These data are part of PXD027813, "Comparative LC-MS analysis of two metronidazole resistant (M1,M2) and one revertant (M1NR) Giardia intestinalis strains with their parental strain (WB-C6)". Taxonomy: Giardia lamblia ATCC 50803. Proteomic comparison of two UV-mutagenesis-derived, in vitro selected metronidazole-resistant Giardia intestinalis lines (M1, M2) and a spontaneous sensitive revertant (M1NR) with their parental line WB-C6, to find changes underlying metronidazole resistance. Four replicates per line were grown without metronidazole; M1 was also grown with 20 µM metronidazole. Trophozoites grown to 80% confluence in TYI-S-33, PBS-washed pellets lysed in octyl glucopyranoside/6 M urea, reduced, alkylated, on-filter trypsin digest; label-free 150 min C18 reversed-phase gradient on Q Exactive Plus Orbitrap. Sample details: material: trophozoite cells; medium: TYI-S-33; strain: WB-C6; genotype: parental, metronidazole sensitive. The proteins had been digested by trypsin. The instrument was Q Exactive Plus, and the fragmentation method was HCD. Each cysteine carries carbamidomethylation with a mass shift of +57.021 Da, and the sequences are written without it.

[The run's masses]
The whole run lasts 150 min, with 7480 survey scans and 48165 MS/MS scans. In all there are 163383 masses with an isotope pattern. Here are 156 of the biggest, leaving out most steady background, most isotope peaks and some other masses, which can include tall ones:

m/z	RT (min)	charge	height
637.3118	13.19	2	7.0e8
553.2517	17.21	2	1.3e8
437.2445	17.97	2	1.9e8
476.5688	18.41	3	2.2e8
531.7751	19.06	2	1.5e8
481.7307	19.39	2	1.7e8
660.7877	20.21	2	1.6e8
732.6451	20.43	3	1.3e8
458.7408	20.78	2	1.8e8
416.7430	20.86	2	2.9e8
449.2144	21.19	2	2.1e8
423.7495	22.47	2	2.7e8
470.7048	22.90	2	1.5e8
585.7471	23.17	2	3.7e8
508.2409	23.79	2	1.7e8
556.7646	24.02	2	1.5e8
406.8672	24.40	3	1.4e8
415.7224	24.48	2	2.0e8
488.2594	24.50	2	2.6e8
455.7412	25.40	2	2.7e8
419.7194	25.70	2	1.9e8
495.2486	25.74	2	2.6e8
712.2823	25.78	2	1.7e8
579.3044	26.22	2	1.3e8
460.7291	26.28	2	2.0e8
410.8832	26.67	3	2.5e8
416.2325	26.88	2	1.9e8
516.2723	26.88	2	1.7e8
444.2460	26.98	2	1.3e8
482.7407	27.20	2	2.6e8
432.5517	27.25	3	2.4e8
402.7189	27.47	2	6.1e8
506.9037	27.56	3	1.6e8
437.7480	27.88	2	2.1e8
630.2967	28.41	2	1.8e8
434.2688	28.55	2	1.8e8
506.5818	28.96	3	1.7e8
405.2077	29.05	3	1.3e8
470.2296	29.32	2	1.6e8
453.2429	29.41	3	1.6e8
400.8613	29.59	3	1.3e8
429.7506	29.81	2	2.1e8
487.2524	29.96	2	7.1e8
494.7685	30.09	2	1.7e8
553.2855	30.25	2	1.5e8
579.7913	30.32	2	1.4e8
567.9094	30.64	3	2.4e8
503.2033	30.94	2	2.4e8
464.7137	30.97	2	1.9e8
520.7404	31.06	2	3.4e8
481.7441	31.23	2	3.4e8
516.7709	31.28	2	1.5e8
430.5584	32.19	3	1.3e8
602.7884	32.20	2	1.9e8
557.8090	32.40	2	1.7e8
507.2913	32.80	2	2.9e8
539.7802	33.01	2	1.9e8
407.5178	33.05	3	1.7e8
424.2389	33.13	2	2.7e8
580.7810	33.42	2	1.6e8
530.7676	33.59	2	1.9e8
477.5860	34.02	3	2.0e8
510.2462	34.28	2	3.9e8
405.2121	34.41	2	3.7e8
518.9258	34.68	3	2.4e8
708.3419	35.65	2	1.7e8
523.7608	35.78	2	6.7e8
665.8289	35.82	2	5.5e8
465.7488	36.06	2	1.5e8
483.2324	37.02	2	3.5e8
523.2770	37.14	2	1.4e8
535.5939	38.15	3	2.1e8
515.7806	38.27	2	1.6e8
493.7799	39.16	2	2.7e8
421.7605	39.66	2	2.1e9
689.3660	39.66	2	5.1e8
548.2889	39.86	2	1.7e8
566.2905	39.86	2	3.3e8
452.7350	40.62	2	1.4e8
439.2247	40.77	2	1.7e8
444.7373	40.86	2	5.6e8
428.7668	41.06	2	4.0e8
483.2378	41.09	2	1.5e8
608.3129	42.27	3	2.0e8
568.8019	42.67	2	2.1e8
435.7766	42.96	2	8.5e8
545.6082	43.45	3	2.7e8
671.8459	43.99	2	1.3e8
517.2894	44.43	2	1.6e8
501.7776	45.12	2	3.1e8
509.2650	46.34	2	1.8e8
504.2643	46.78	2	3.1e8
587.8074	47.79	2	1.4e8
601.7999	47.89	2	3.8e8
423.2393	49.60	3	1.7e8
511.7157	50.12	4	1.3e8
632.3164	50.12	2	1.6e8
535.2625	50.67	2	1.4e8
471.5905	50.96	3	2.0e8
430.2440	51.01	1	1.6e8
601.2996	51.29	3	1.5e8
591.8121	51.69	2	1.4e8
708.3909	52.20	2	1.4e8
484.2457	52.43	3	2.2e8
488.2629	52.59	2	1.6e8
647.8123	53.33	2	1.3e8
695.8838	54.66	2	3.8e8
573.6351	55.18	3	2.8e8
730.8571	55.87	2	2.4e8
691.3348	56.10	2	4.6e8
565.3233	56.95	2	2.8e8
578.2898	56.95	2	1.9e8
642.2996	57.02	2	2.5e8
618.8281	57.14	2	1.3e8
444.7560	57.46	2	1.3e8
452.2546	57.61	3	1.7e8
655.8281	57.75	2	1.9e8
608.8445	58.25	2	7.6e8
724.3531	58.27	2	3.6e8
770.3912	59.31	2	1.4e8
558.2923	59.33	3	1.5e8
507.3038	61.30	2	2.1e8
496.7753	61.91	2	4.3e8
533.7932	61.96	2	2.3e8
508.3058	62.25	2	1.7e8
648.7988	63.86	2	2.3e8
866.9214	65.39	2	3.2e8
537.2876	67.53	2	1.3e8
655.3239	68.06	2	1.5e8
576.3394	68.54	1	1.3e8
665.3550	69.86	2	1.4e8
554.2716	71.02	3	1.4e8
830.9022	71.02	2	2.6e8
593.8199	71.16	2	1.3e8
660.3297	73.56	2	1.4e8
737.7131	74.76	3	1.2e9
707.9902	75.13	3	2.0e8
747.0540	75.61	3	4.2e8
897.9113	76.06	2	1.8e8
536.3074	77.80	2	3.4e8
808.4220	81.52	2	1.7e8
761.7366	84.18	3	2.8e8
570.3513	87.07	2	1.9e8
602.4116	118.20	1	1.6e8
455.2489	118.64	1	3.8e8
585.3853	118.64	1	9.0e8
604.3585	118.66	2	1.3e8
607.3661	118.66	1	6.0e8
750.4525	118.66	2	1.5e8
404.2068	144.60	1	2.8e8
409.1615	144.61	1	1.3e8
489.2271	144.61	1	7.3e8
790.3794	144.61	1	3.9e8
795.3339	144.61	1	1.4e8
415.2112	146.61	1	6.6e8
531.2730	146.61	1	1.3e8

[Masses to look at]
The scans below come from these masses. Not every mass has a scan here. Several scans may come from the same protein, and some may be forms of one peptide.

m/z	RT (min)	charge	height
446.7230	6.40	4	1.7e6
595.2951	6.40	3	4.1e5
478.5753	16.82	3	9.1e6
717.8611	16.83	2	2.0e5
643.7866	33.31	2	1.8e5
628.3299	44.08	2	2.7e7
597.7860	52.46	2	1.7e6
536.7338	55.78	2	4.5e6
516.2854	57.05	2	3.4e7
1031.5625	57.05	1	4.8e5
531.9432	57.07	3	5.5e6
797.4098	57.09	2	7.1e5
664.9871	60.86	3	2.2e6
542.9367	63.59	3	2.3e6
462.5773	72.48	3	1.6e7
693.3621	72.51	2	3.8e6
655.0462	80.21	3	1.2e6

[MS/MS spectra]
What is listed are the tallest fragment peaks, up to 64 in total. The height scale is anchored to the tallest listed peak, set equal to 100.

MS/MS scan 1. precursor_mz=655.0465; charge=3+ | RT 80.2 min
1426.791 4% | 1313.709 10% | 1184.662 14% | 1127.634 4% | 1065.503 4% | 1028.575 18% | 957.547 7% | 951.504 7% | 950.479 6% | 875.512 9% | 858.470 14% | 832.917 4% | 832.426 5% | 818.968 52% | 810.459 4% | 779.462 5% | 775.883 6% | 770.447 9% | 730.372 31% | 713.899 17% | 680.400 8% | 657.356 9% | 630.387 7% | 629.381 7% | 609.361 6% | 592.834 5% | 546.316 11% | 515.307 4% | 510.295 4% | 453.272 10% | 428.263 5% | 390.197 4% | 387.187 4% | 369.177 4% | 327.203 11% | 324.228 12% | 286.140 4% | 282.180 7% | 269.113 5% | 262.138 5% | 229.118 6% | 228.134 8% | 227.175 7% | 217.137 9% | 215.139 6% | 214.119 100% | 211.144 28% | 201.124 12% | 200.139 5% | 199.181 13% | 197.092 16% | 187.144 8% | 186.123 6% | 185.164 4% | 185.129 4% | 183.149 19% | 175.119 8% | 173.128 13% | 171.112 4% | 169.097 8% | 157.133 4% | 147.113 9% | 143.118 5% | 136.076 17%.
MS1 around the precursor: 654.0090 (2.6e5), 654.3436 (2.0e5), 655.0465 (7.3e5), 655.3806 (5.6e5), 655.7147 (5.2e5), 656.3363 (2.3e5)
Ranked matches:
1) VNLPLIEGVAVKPLGNSDK | 99%
Fragment matches:
  214.12 b2+
  818.97 y16++
  730.37 y7+
  211.14 LP internal
  183.15 LP-CO internal
  1028.58 y10+
  713.90 y14++
  197.09 b2-NH3+
  1184.66 y12+
  858.47 y8+
  199.18 LI-CO internal
  324.23 LPL internal
  327.20 b3+
  546.32 y16+++
  1313.71 y13+
  453.27 PLIE internal
  875.51 y17++
  147.11 y1+
  770.45 y15++
  657.36 y13++
  228.13 NL internal
  227.18 LI internal
  186.12 a2+
  609.36 PLIEGV internal
  592.83 y12++
  200.14 NL-CO internal
  143.12 VA-CO internal
  262.14 y2+
  779.46 b7+
  286.14 EGV internal
  510.30 PLIEG internal
  810.46 y16-NH3++
  1426.79 y14+
  171.11 VA internal
  1127.63 y11+

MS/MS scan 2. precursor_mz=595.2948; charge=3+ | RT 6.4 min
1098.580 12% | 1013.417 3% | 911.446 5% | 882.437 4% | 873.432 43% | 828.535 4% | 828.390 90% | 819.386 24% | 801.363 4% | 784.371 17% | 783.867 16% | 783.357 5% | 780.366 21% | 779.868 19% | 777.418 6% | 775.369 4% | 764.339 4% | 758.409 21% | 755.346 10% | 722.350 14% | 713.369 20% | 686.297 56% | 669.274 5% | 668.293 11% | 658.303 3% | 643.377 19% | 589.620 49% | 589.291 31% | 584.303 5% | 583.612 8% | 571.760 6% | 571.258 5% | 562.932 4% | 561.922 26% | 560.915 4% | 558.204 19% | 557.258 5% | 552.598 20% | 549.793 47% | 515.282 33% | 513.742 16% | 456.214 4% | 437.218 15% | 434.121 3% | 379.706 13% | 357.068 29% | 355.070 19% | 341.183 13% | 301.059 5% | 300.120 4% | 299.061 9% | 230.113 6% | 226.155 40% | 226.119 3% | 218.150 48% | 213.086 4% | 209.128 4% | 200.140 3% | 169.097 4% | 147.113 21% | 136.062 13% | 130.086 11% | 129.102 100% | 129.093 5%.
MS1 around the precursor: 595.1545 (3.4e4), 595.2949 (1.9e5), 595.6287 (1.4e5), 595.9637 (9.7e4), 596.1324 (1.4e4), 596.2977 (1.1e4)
Ranked matches:
1) KPDSEEPKN[Deamidated]DKPAEAK | 99%
Fragment matches:
  129.10 y1-H2O+
  828.39 y15++
  686.30 b6+
  589.62 p-NH3+++
  218.15 y2+
  549.79 y10++
  873.43 y8+
  226.16 b2+
  515.28 y5+
  589.29 p-H2O+++
  819.39 b15++
  780.37 y14++ M+1
  758.41 y7+
  147.11 y1+
  552.60 y15+++
  779.87 y14++
  558.20 PDSEE internal
  643.38 y6+
  784.37 b14++ M+1
  783.87 b14++
  513.74 b9++
  437.22 y8++
  722.35 y13++
  379.71 y7++
  341.18 b3+
  1098.58 y10+
  668.29 b6-H2O+
  130.09 y1-NH3+
  571.76 b10++ M+1
  669.27 b6-NH3+
  783.36 b7+
  557.26 b5+
  911.45 b8+
  571.26 b10++
  584.30 PKN[Deamidated]DK internal
  169.10 PA internal
  300.12 PDS internal
  213.09 PD internal
  209.13 b2-NH3+
  200.14 y2-H2O+
  658.30 a6+

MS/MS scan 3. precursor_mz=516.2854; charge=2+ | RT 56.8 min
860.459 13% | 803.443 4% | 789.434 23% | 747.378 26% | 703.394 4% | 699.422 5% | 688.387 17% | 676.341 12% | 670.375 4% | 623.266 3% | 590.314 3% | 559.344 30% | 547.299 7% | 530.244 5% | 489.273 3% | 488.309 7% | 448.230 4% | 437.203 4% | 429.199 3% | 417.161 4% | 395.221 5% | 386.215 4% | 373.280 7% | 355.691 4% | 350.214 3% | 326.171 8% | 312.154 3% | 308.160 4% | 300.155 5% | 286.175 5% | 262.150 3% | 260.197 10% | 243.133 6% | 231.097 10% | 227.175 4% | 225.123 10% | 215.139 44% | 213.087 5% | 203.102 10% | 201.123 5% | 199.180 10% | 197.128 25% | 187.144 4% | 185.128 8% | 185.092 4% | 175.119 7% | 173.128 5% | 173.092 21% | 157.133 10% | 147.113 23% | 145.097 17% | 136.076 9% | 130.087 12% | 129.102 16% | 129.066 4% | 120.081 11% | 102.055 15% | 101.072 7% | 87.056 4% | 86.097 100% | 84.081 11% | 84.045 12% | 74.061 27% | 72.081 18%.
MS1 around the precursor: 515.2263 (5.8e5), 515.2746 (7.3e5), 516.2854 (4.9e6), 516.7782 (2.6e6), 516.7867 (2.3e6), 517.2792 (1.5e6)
Ranked matches:
1) ELTEADLIK | 99%
Fragment matches:
  86.10 imm L/I
  215.14 a2+
  559.34 y5+
  74.06 imm T
  147.11 y1+
  789.43 y7+
  688.39 y6+
  129.10 y1-H2O+
  102.06 a1+
  84.05 imm E-H2O
  130.09 y1-NH3+
  84.08 imm K-NH3
  231.10 TE internal
  203.10 TE-CO internal
  260.20 y2+
  225.12 b2-H2O+
  199.18 LI-CO internal
  326.17 b3-H2O+
  488.31 y4+
  373.28 y3+
  243.13 b2+
  300.16 ADL internal
  213.09 TE-H2O internal
  395.22 y7++
  417.16 TEAD internal
  227.18 LI internal
  670.38 y6-H2O+
  386.22 y7-H2O++
  429.20 EADL internal

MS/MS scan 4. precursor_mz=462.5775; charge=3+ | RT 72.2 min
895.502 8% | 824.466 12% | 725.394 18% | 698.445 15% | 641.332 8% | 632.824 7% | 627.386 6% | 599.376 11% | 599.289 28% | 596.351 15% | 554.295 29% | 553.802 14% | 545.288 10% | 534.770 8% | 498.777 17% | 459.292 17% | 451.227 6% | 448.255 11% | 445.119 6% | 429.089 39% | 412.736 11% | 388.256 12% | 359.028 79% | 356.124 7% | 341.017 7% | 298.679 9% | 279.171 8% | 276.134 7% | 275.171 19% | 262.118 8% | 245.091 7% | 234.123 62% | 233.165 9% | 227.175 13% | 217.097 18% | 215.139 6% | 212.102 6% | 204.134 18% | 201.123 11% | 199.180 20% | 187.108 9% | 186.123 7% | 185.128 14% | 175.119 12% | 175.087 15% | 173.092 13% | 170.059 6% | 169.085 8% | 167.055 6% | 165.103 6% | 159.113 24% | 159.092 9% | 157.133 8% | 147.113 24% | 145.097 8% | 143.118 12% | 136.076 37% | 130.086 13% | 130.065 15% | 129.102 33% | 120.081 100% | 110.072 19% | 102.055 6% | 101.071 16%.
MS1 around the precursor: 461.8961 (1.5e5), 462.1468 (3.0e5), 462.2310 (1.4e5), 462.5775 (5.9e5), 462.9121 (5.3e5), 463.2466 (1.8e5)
Ranked matches:
1) NFQTAVEHALAGK | 99%
Fragment matches:
  120.08 imm F
  234.12 a2+
  129.10 y1-H2O+
  554.30 y11-NH3++
  147.11 y1+
  110.07 imm H
  275.17 y3+
  725.39 y7+
  204.13 y2+
  498.78 y10++
  459.29 y5+
  101.07 imm Q
  596.35 y6+
  553.80 y11-H2O++
  185.13 AL internal
  130.09 y1-NH3+
  173.09 TA internal
  824.47 y8+
  388.26 y4+
  412.74 y8++
  448.26 y9++
  298.68 y6++
  187.11 y2-NH3+
  262.12 b2+
  157.13 AL-CO internal
  145.10 TA-CO internal
  895.50 y9+
  186.12 y2-H2O+
  245.09 b2-NH3+
  276.13 FQ internal
  102.06 imm E
  451.23 EHAL internal

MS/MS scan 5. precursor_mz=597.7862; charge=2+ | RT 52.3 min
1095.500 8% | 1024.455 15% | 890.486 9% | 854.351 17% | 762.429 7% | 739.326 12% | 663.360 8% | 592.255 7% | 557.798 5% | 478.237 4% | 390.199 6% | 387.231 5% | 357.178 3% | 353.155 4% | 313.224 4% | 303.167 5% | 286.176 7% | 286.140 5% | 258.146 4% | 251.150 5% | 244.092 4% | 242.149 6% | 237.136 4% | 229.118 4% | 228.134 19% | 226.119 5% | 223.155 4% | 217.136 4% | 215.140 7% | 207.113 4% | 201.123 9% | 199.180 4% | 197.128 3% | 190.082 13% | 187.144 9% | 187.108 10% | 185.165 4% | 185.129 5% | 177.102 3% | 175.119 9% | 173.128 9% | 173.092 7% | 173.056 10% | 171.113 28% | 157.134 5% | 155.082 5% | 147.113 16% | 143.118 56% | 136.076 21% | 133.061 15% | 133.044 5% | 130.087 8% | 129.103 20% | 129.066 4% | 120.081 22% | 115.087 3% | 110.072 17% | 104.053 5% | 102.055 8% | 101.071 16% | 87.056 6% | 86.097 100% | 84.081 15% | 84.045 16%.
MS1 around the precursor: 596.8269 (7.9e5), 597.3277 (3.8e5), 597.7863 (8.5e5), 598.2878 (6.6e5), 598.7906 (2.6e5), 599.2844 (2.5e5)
Ranked matches:
1) VAGLDFSDNEK | 99%
Fragment matches:
  86.10 imm L/I
  143.12 a2+
  171.11 b2+
  120.08 imm F
  129.10 y1-H2O+
  228.13 b3+
  854.35 y7+
  101.07 AG-CO internal
  84.05 imm E-H2O
  147.11 y1+
  1024.46 y9+
  84.08 imm K-NH3
  739.33 y6+
  201.12 LD-CO internal
  102.06 imm E
  130.09 y1-NH3+
  1095.50 y10+
  592.26 y5+
  87.06 imm N
  390.20 y3+
  242.15 AGL internal
  286.14 GLD internal
  258.15 y2-H2O+
  129.07 AG internal
  244.09 NE internal
  229.12 LD internal
  357.18 AGLD internal

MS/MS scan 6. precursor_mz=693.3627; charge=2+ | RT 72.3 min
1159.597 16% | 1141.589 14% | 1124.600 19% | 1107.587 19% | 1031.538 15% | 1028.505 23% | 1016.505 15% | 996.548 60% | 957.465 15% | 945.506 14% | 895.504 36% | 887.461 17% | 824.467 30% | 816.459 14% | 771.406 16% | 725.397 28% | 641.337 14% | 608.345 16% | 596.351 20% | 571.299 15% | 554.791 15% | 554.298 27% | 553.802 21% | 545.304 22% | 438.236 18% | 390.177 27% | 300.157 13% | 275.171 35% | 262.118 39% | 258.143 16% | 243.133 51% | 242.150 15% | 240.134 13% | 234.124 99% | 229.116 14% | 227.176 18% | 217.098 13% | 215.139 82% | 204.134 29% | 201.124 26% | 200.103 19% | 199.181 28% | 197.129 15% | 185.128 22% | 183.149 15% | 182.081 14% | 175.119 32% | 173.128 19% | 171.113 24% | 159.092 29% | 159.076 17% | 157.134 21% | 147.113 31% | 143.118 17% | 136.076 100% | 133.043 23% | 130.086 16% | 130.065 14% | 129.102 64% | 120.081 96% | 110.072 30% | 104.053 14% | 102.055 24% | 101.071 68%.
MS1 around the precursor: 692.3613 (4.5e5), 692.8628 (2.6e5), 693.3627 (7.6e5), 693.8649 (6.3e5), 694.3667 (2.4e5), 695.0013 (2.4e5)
Same neutral mass as scan 4, at another charge and at about the same time. The peaks in common include scan 4's b2+, y1+, y2+, y3+, y6+, y7+, y8+ and y9+.
Ranked matches:
1) NFQTAVEHALAGK | 99%
Fragment matches:
  234.12 a2+
  120.08 imm F
  101.07 imm Q
  129.10 y1-H2O+
  996.55 y10+
  262.12 b2+
  895.50 y9+
  275.17 y3+
  147.11 y1+
  110.07 imm H
  824.47 y8+
  204.13 y2+
  725.40 y7+
  554.30 y11-NH3++
  390.18 b3+
  102.06 imm E
  553.80 y11-H2O++
  596.35 y6+
  1124.60 y11+
  1107.59 y11-NH3+
  258.14 y3-NH3+
  130.09 y1-NH3+
  242.15 LAG internal
  300.16 AVE internal

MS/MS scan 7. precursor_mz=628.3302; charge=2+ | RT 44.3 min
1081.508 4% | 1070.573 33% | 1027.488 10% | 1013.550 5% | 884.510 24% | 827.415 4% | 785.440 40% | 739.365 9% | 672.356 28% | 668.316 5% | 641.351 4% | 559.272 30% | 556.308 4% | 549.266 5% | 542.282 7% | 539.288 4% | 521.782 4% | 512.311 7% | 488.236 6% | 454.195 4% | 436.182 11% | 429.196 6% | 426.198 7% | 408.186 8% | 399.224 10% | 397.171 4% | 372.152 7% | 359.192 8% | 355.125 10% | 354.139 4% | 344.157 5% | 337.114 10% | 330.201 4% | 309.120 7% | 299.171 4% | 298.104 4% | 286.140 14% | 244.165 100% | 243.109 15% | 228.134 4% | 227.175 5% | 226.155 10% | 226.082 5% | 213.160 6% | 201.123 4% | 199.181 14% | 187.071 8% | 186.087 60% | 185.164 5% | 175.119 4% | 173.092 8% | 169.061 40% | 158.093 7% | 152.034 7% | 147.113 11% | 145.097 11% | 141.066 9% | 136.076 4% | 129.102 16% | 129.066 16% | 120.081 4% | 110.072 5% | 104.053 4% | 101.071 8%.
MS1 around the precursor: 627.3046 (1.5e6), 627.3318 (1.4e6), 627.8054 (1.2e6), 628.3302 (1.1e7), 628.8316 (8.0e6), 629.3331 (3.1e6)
Ranked matches:
1) GQGEVLIAEDPK | 99%
Fragment matches:
  244.17 y2+
  186.09 b2+
  169.06 b2-NH3+
  785.44 y7+
  1070.57 y10+
  559.27 y5+
  672.36 y6+
  884.51 y8+
  129.10 y1-H2O+
  243.11 b3+
  199.18 LI-CO internal
  286.14 GEV internal
  147.11 y1+
  226.16 y2-H2O+
  355.13 b4-NH3+
  399.22 GEVL internal
  359.19 y3+
  101.07 imm Q
  187.07 GE internal
  158.09 a2+
  372.15 b4+
  429.20 IAED internal
  488.24 y4+
  213.16 VL internal
  227.18 LI internal
  226.08 b3-NH3+
  1013.55 y9+
  185.16 VL-CO internal
  344.16 a4+
  354.14 b4-H2O+
  454.20 b5-NH3+

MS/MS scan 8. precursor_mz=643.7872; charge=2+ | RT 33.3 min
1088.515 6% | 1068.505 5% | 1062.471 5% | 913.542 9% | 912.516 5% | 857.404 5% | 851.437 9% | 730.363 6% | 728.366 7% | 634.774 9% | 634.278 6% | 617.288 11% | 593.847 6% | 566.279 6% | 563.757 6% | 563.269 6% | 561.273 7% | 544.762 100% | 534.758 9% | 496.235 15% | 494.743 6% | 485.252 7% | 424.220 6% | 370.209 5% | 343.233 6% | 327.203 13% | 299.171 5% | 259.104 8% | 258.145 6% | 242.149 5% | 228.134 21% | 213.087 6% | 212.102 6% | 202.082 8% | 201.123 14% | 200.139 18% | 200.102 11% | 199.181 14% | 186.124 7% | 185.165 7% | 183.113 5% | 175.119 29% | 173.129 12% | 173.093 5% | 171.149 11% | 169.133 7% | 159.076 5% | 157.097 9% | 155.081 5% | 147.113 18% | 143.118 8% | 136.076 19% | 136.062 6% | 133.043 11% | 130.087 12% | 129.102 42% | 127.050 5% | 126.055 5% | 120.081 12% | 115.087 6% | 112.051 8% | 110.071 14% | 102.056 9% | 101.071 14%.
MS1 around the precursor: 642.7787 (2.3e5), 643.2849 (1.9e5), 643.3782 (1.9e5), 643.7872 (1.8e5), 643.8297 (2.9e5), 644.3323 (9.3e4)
Ranked matches:
1) CGPNEKDYFR at M+1 | 85%
2) anything else | 15%
Fragment matches:
  175.12 y1+
  136.08 imm Y
  120.08 imm F
  133.04 a1+
  102.06 imm E
  634.77 p-NH3++
  534.76 y8++
  485.25 y3+
  728.37 y5+
  563.27 y9++
  634.28 p-H2O++
  1068.51 y8+
  857.40 y6+

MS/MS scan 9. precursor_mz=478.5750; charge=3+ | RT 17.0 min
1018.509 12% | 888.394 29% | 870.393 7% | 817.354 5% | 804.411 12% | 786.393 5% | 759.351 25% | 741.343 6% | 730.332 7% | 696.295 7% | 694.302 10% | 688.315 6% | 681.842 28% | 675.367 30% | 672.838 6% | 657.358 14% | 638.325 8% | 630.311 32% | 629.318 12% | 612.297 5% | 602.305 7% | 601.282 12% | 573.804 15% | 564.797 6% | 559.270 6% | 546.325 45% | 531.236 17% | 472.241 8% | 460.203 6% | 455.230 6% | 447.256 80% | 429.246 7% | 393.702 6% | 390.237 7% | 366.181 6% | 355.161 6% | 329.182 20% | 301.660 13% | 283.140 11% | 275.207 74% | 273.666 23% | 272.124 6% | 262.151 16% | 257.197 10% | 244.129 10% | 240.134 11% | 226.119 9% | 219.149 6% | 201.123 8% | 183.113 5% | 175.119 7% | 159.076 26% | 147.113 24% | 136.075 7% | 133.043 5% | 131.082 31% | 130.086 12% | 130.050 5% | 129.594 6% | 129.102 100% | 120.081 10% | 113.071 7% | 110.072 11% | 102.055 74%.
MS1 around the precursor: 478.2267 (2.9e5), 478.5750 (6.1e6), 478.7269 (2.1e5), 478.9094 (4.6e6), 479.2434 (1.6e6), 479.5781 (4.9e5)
Ranked matches:
1) ASEKDVEEVGDKK | 99%
Fragment matches:
  129.10 y1-H2O+
  447.26 y4+
  102.06 imm E
  275.21 y2+
  546.33 y5+
  630.31 b6+
  131.08 a2+
  675.37 y6+
  888.39 b8+
  681.84 y12++
  159.08 b2+
  759.35 b7+
  147.11 y1+
  273.67 y5++
  329.18 y6-H2O++
  531.24 b5+
  573.80 y10++
  657.36 y6-H2O+
  629.32 y11-H2O++
  130.09 y1-NH3+
  1018.51 y9+
  804.41 y7+
  257.20 y2-H2O+
  244.13 KD internal
  472.24 EKDV internal
  638.33 y11++
  429.25 y4-H2O+
  390.24 y3+
  672.84 y12-H2O++
  460.20 SEKD internal
  741.34 b7-H2O+
  272.12 VGD internal
  129.59 y2-NH3++
  393.70 y7-H2O++
  564.80 y10-H2O++
  612.30 b6-H2O+
  786.39 y7-H2O+

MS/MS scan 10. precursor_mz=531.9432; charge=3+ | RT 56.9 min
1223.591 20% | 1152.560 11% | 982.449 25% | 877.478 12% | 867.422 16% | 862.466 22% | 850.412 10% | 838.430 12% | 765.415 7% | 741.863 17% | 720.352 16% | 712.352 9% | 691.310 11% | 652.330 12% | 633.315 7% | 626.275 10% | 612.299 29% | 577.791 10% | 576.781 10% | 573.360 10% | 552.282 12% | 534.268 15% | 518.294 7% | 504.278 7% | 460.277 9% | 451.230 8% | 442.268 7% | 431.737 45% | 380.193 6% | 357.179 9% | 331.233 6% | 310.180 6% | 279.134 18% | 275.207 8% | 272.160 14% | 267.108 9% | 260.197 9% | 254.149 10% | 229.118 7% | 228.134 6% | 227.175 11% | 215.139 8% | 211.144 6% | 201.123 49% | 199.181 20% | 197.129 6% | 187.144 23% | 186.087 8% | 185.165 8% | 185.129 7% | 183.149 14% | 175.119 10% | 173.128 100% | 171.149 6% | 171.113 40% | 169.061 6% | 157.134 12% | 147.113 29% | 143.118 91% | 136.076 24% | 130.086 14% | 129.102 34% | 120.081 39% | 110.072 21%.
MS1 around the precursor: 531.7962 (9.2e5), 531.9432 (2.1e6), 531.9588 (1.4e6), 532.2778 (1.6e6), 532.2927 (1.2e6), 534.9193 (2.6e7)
Ranked matches:
1) AVTVAGLDFSDNEKK | 99%
Fragment matches:
  143.12 a2+
  171.11 b2+
  120.08 imm F
  129.10 y1-H2O+
  147.11 y1+
  612.30 y11++
  982.45 y8+
  1223.59 y11+
  720.35 y6+
  867.42 y7+
  130.09 y1-NH3+
  272.16 b3+
  1152.56 y10+
  254.15 b3-H2O+
  576.78 y10++
  357.18 AGLD internal
  712.35 y13++
  275.21 y2+
  518.29 y4+
  442.27 b5+
  633.32 y5+
  228.13 VAG internal
Probable second peptide in the scan: HEIATLNNQIEALK (3+), giving y2+ 260.20, b2+ 267.11, y3+ 331.23, b3+ 380.19, b4+ 451.23, y4+ 460.28, y5+ 573.36

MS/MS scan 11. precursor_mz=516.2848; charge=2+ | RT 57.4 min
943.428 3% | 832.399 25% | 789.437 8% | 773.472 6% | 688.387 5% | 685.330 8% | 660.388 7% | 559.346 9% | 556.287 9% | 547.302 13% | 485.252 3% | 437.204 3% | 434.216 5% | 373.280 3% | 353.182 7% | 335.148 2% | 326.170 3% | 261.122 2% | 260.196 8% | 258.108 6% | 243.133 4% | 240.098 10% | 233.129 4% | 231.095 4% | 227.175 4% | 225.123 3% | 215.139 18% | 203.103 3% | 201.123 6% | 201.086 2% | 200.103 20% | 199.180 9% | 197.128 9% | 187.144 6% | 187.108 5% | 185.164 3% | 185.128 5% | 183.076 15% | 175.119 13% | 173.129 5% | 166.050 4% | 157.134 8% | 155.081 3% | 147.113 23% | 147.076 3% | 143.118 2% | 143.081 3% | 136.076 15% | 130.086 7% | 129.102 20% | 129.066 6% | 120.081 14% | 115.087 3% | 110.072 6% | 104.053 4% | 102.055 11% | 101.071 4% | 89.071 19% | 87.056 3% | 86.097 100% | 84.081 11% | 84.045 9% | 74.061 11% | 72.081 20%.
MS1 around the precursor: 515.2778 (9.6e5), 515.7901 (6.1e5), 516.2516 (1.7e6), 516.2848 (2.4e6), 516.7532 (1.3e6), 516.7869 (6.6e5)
The same precursor as scan 3. Recurring here: that scan's b2+, y1+, y2+, y3+, y5+, y6+ and y7+.
Ranked matches:
1) ELTEADLIK | 99%
Fragment matches:
  86.10 imm L/I
  147.11 y1+
  129.10 y1-H2O+
  215.14 a2+
  74.06 imm T
  84.08 imm K-NH3
  102.06 a1+
  559.35 y5+
  84.05 imm E-H2O
  789.44 y7+
  260.20 y2+
  130.09 y1-NH3+
  688.39 y6+
  243.13 b2+
  225.12 b2-H2O+
  326.17 b3-H2O+
  373.28 y3+

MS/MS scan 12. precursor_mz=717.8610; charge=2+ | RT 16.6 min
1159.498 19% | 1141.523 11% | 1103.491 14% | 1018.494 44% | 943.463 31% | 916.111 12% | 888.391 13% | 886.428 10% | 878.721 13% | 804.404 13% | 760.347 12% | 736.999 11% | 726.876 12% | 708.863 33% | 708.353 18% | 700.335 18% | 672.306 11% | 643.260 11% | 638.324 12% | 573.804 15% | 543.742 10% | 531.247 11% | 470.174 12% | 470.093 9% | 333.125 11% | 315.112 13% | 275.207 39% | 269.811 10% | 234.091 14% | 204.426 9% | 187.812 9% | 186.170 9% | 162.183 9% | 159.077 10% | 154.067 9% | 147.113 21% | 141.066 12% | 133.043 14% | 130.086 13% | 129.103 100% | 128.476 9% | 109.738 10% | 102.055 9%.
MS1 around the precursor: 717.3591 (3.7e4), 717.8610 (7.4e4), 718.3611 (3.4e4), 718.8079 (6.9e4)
Ranked matches:
1) ASEKDVEEVGDKK at M+1 | 99%
Fragment matches:
  129.10 y1-H2O+
  1018.49 y9+
  275.21 y2+
  147.11 y1+
  1159.50 b11+
  708.35 p-H2O++
  573.80 y10++
  888.39 b8+
  130.09 y1-NH3+
  804.40 y7+
  141.07 b2-H2O+
  638.32 y11++
  1141.52 b11-H2O+
  531.25 b5+
  159.08 b2+
  102.06 imm E

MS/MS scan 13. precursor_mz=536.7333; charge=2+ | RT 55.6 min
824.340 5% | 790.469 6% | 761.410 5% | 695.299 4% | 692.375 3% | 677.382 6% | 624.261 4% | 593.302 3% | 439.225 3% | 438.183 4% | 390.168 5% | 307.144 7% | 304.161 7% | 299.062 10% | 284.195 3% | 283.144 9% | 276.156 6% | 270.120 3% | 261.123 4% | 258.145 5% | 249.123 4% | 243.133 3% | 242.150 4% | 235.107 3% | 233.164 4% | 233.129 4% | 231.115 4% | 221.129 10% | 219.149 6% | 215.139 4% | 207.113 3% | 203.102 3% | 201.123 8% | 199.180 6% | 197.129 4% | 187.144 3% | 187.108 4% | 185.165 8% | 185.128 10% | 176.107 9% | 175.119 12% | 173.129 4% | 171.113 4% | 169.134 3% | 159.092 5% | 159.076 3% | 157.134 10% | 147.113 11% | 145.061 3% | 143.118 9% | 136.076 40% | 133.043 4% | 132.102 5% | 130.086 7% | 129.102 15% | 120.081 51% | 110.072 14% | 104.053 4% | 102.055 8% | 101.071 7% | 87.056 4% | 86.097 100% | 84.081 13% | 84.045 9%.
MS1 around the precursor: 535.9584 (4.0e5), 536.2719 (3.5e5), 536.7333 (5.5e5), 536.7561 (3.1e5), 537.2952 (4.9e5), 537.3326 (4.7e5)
Ranked matches:
1) FTEAWMCK | 99%
Fragment matches:
  120.08 imm F
  129.10 y1-H2O+
  84.08 imm K-NH3
  147.11 y1+
  221.13 a2+
  84.05 imm E-H2O
  102.06 imm E
  307.14 y2+
  130.09 y1-NH3+
  824.34 y6+
  159.09 imm W
  133.04 imm C(cam)
  438.18 y3+
  231.12 b2-H2O+
  249.12 b2+
  624.26 y4+
  695.30 y5+
  104.05 imm M

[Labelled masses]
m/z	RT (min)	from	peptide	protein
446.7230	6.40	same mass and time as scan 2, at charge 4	KPDSEEPKN[Deamidated]DKPAEAK	RAN binding protein 1 (A8B911)
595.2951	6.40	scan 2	KPDSEEPKN[Deamidated]DKPAEAK	RAN binding protein 1 (A8B911)
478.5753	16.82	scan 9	ASEKDVEEVGDKK	RAN binding protein 1 (A8B911)
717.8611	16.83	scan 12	ASEKDVEEVGDKK at M+1	RAN binding protein 1 (A8B911)
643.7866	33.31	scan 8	CGPNEKDYFR at M+1	RAN binding protein 1 (A8B911)
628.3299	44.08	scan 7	GQGEVLIAEDPK	RAN binding protein 1 (A8B911)
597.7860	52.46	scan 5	VAGLDFSDNEK	RAN binding protein 1 (A8B911)
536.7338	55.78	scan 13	FTEAWMCK	RAN binding protein 1 (A8B911)
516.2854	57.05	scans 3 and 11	ELTEADLIK	RAN binding protein 1 (A8B911)
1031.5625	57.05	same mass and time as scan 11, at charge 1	ELTEADLIK	RAN binding protein 1 (A8B911)
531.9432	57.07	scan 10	AVTVAGLDFSDNEKK	RAN binding protein 1 (A8B911)
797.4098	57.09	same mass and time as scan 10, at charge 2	AVTVAGLDFSDNEKK	RAN binding protein 1 (A8B911)
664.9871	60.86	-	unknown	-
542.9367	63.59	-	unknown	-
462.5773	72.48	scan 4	NFQTAVEHALAGK	RAN binding protein 1 (A8B911)
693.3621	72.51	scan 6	NFQTAVEHALAGK	RAN binding protein 1 (A8B911)
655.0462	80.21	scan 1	VNLPLIEGVAVKPLGNSDK	RAN binding protein 1 (A8B911)

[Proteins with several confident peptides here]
- Scans 1, 2, 3, 4, 5, 6, 7, 8, 9, 10, 11, 12 and 13: 10 peptides of RAN binding protein 1 (GL50803_0016969, A8B911). These scans cover residues 12-21, 38-49, 67-100 and 108-166 of its 166 residues.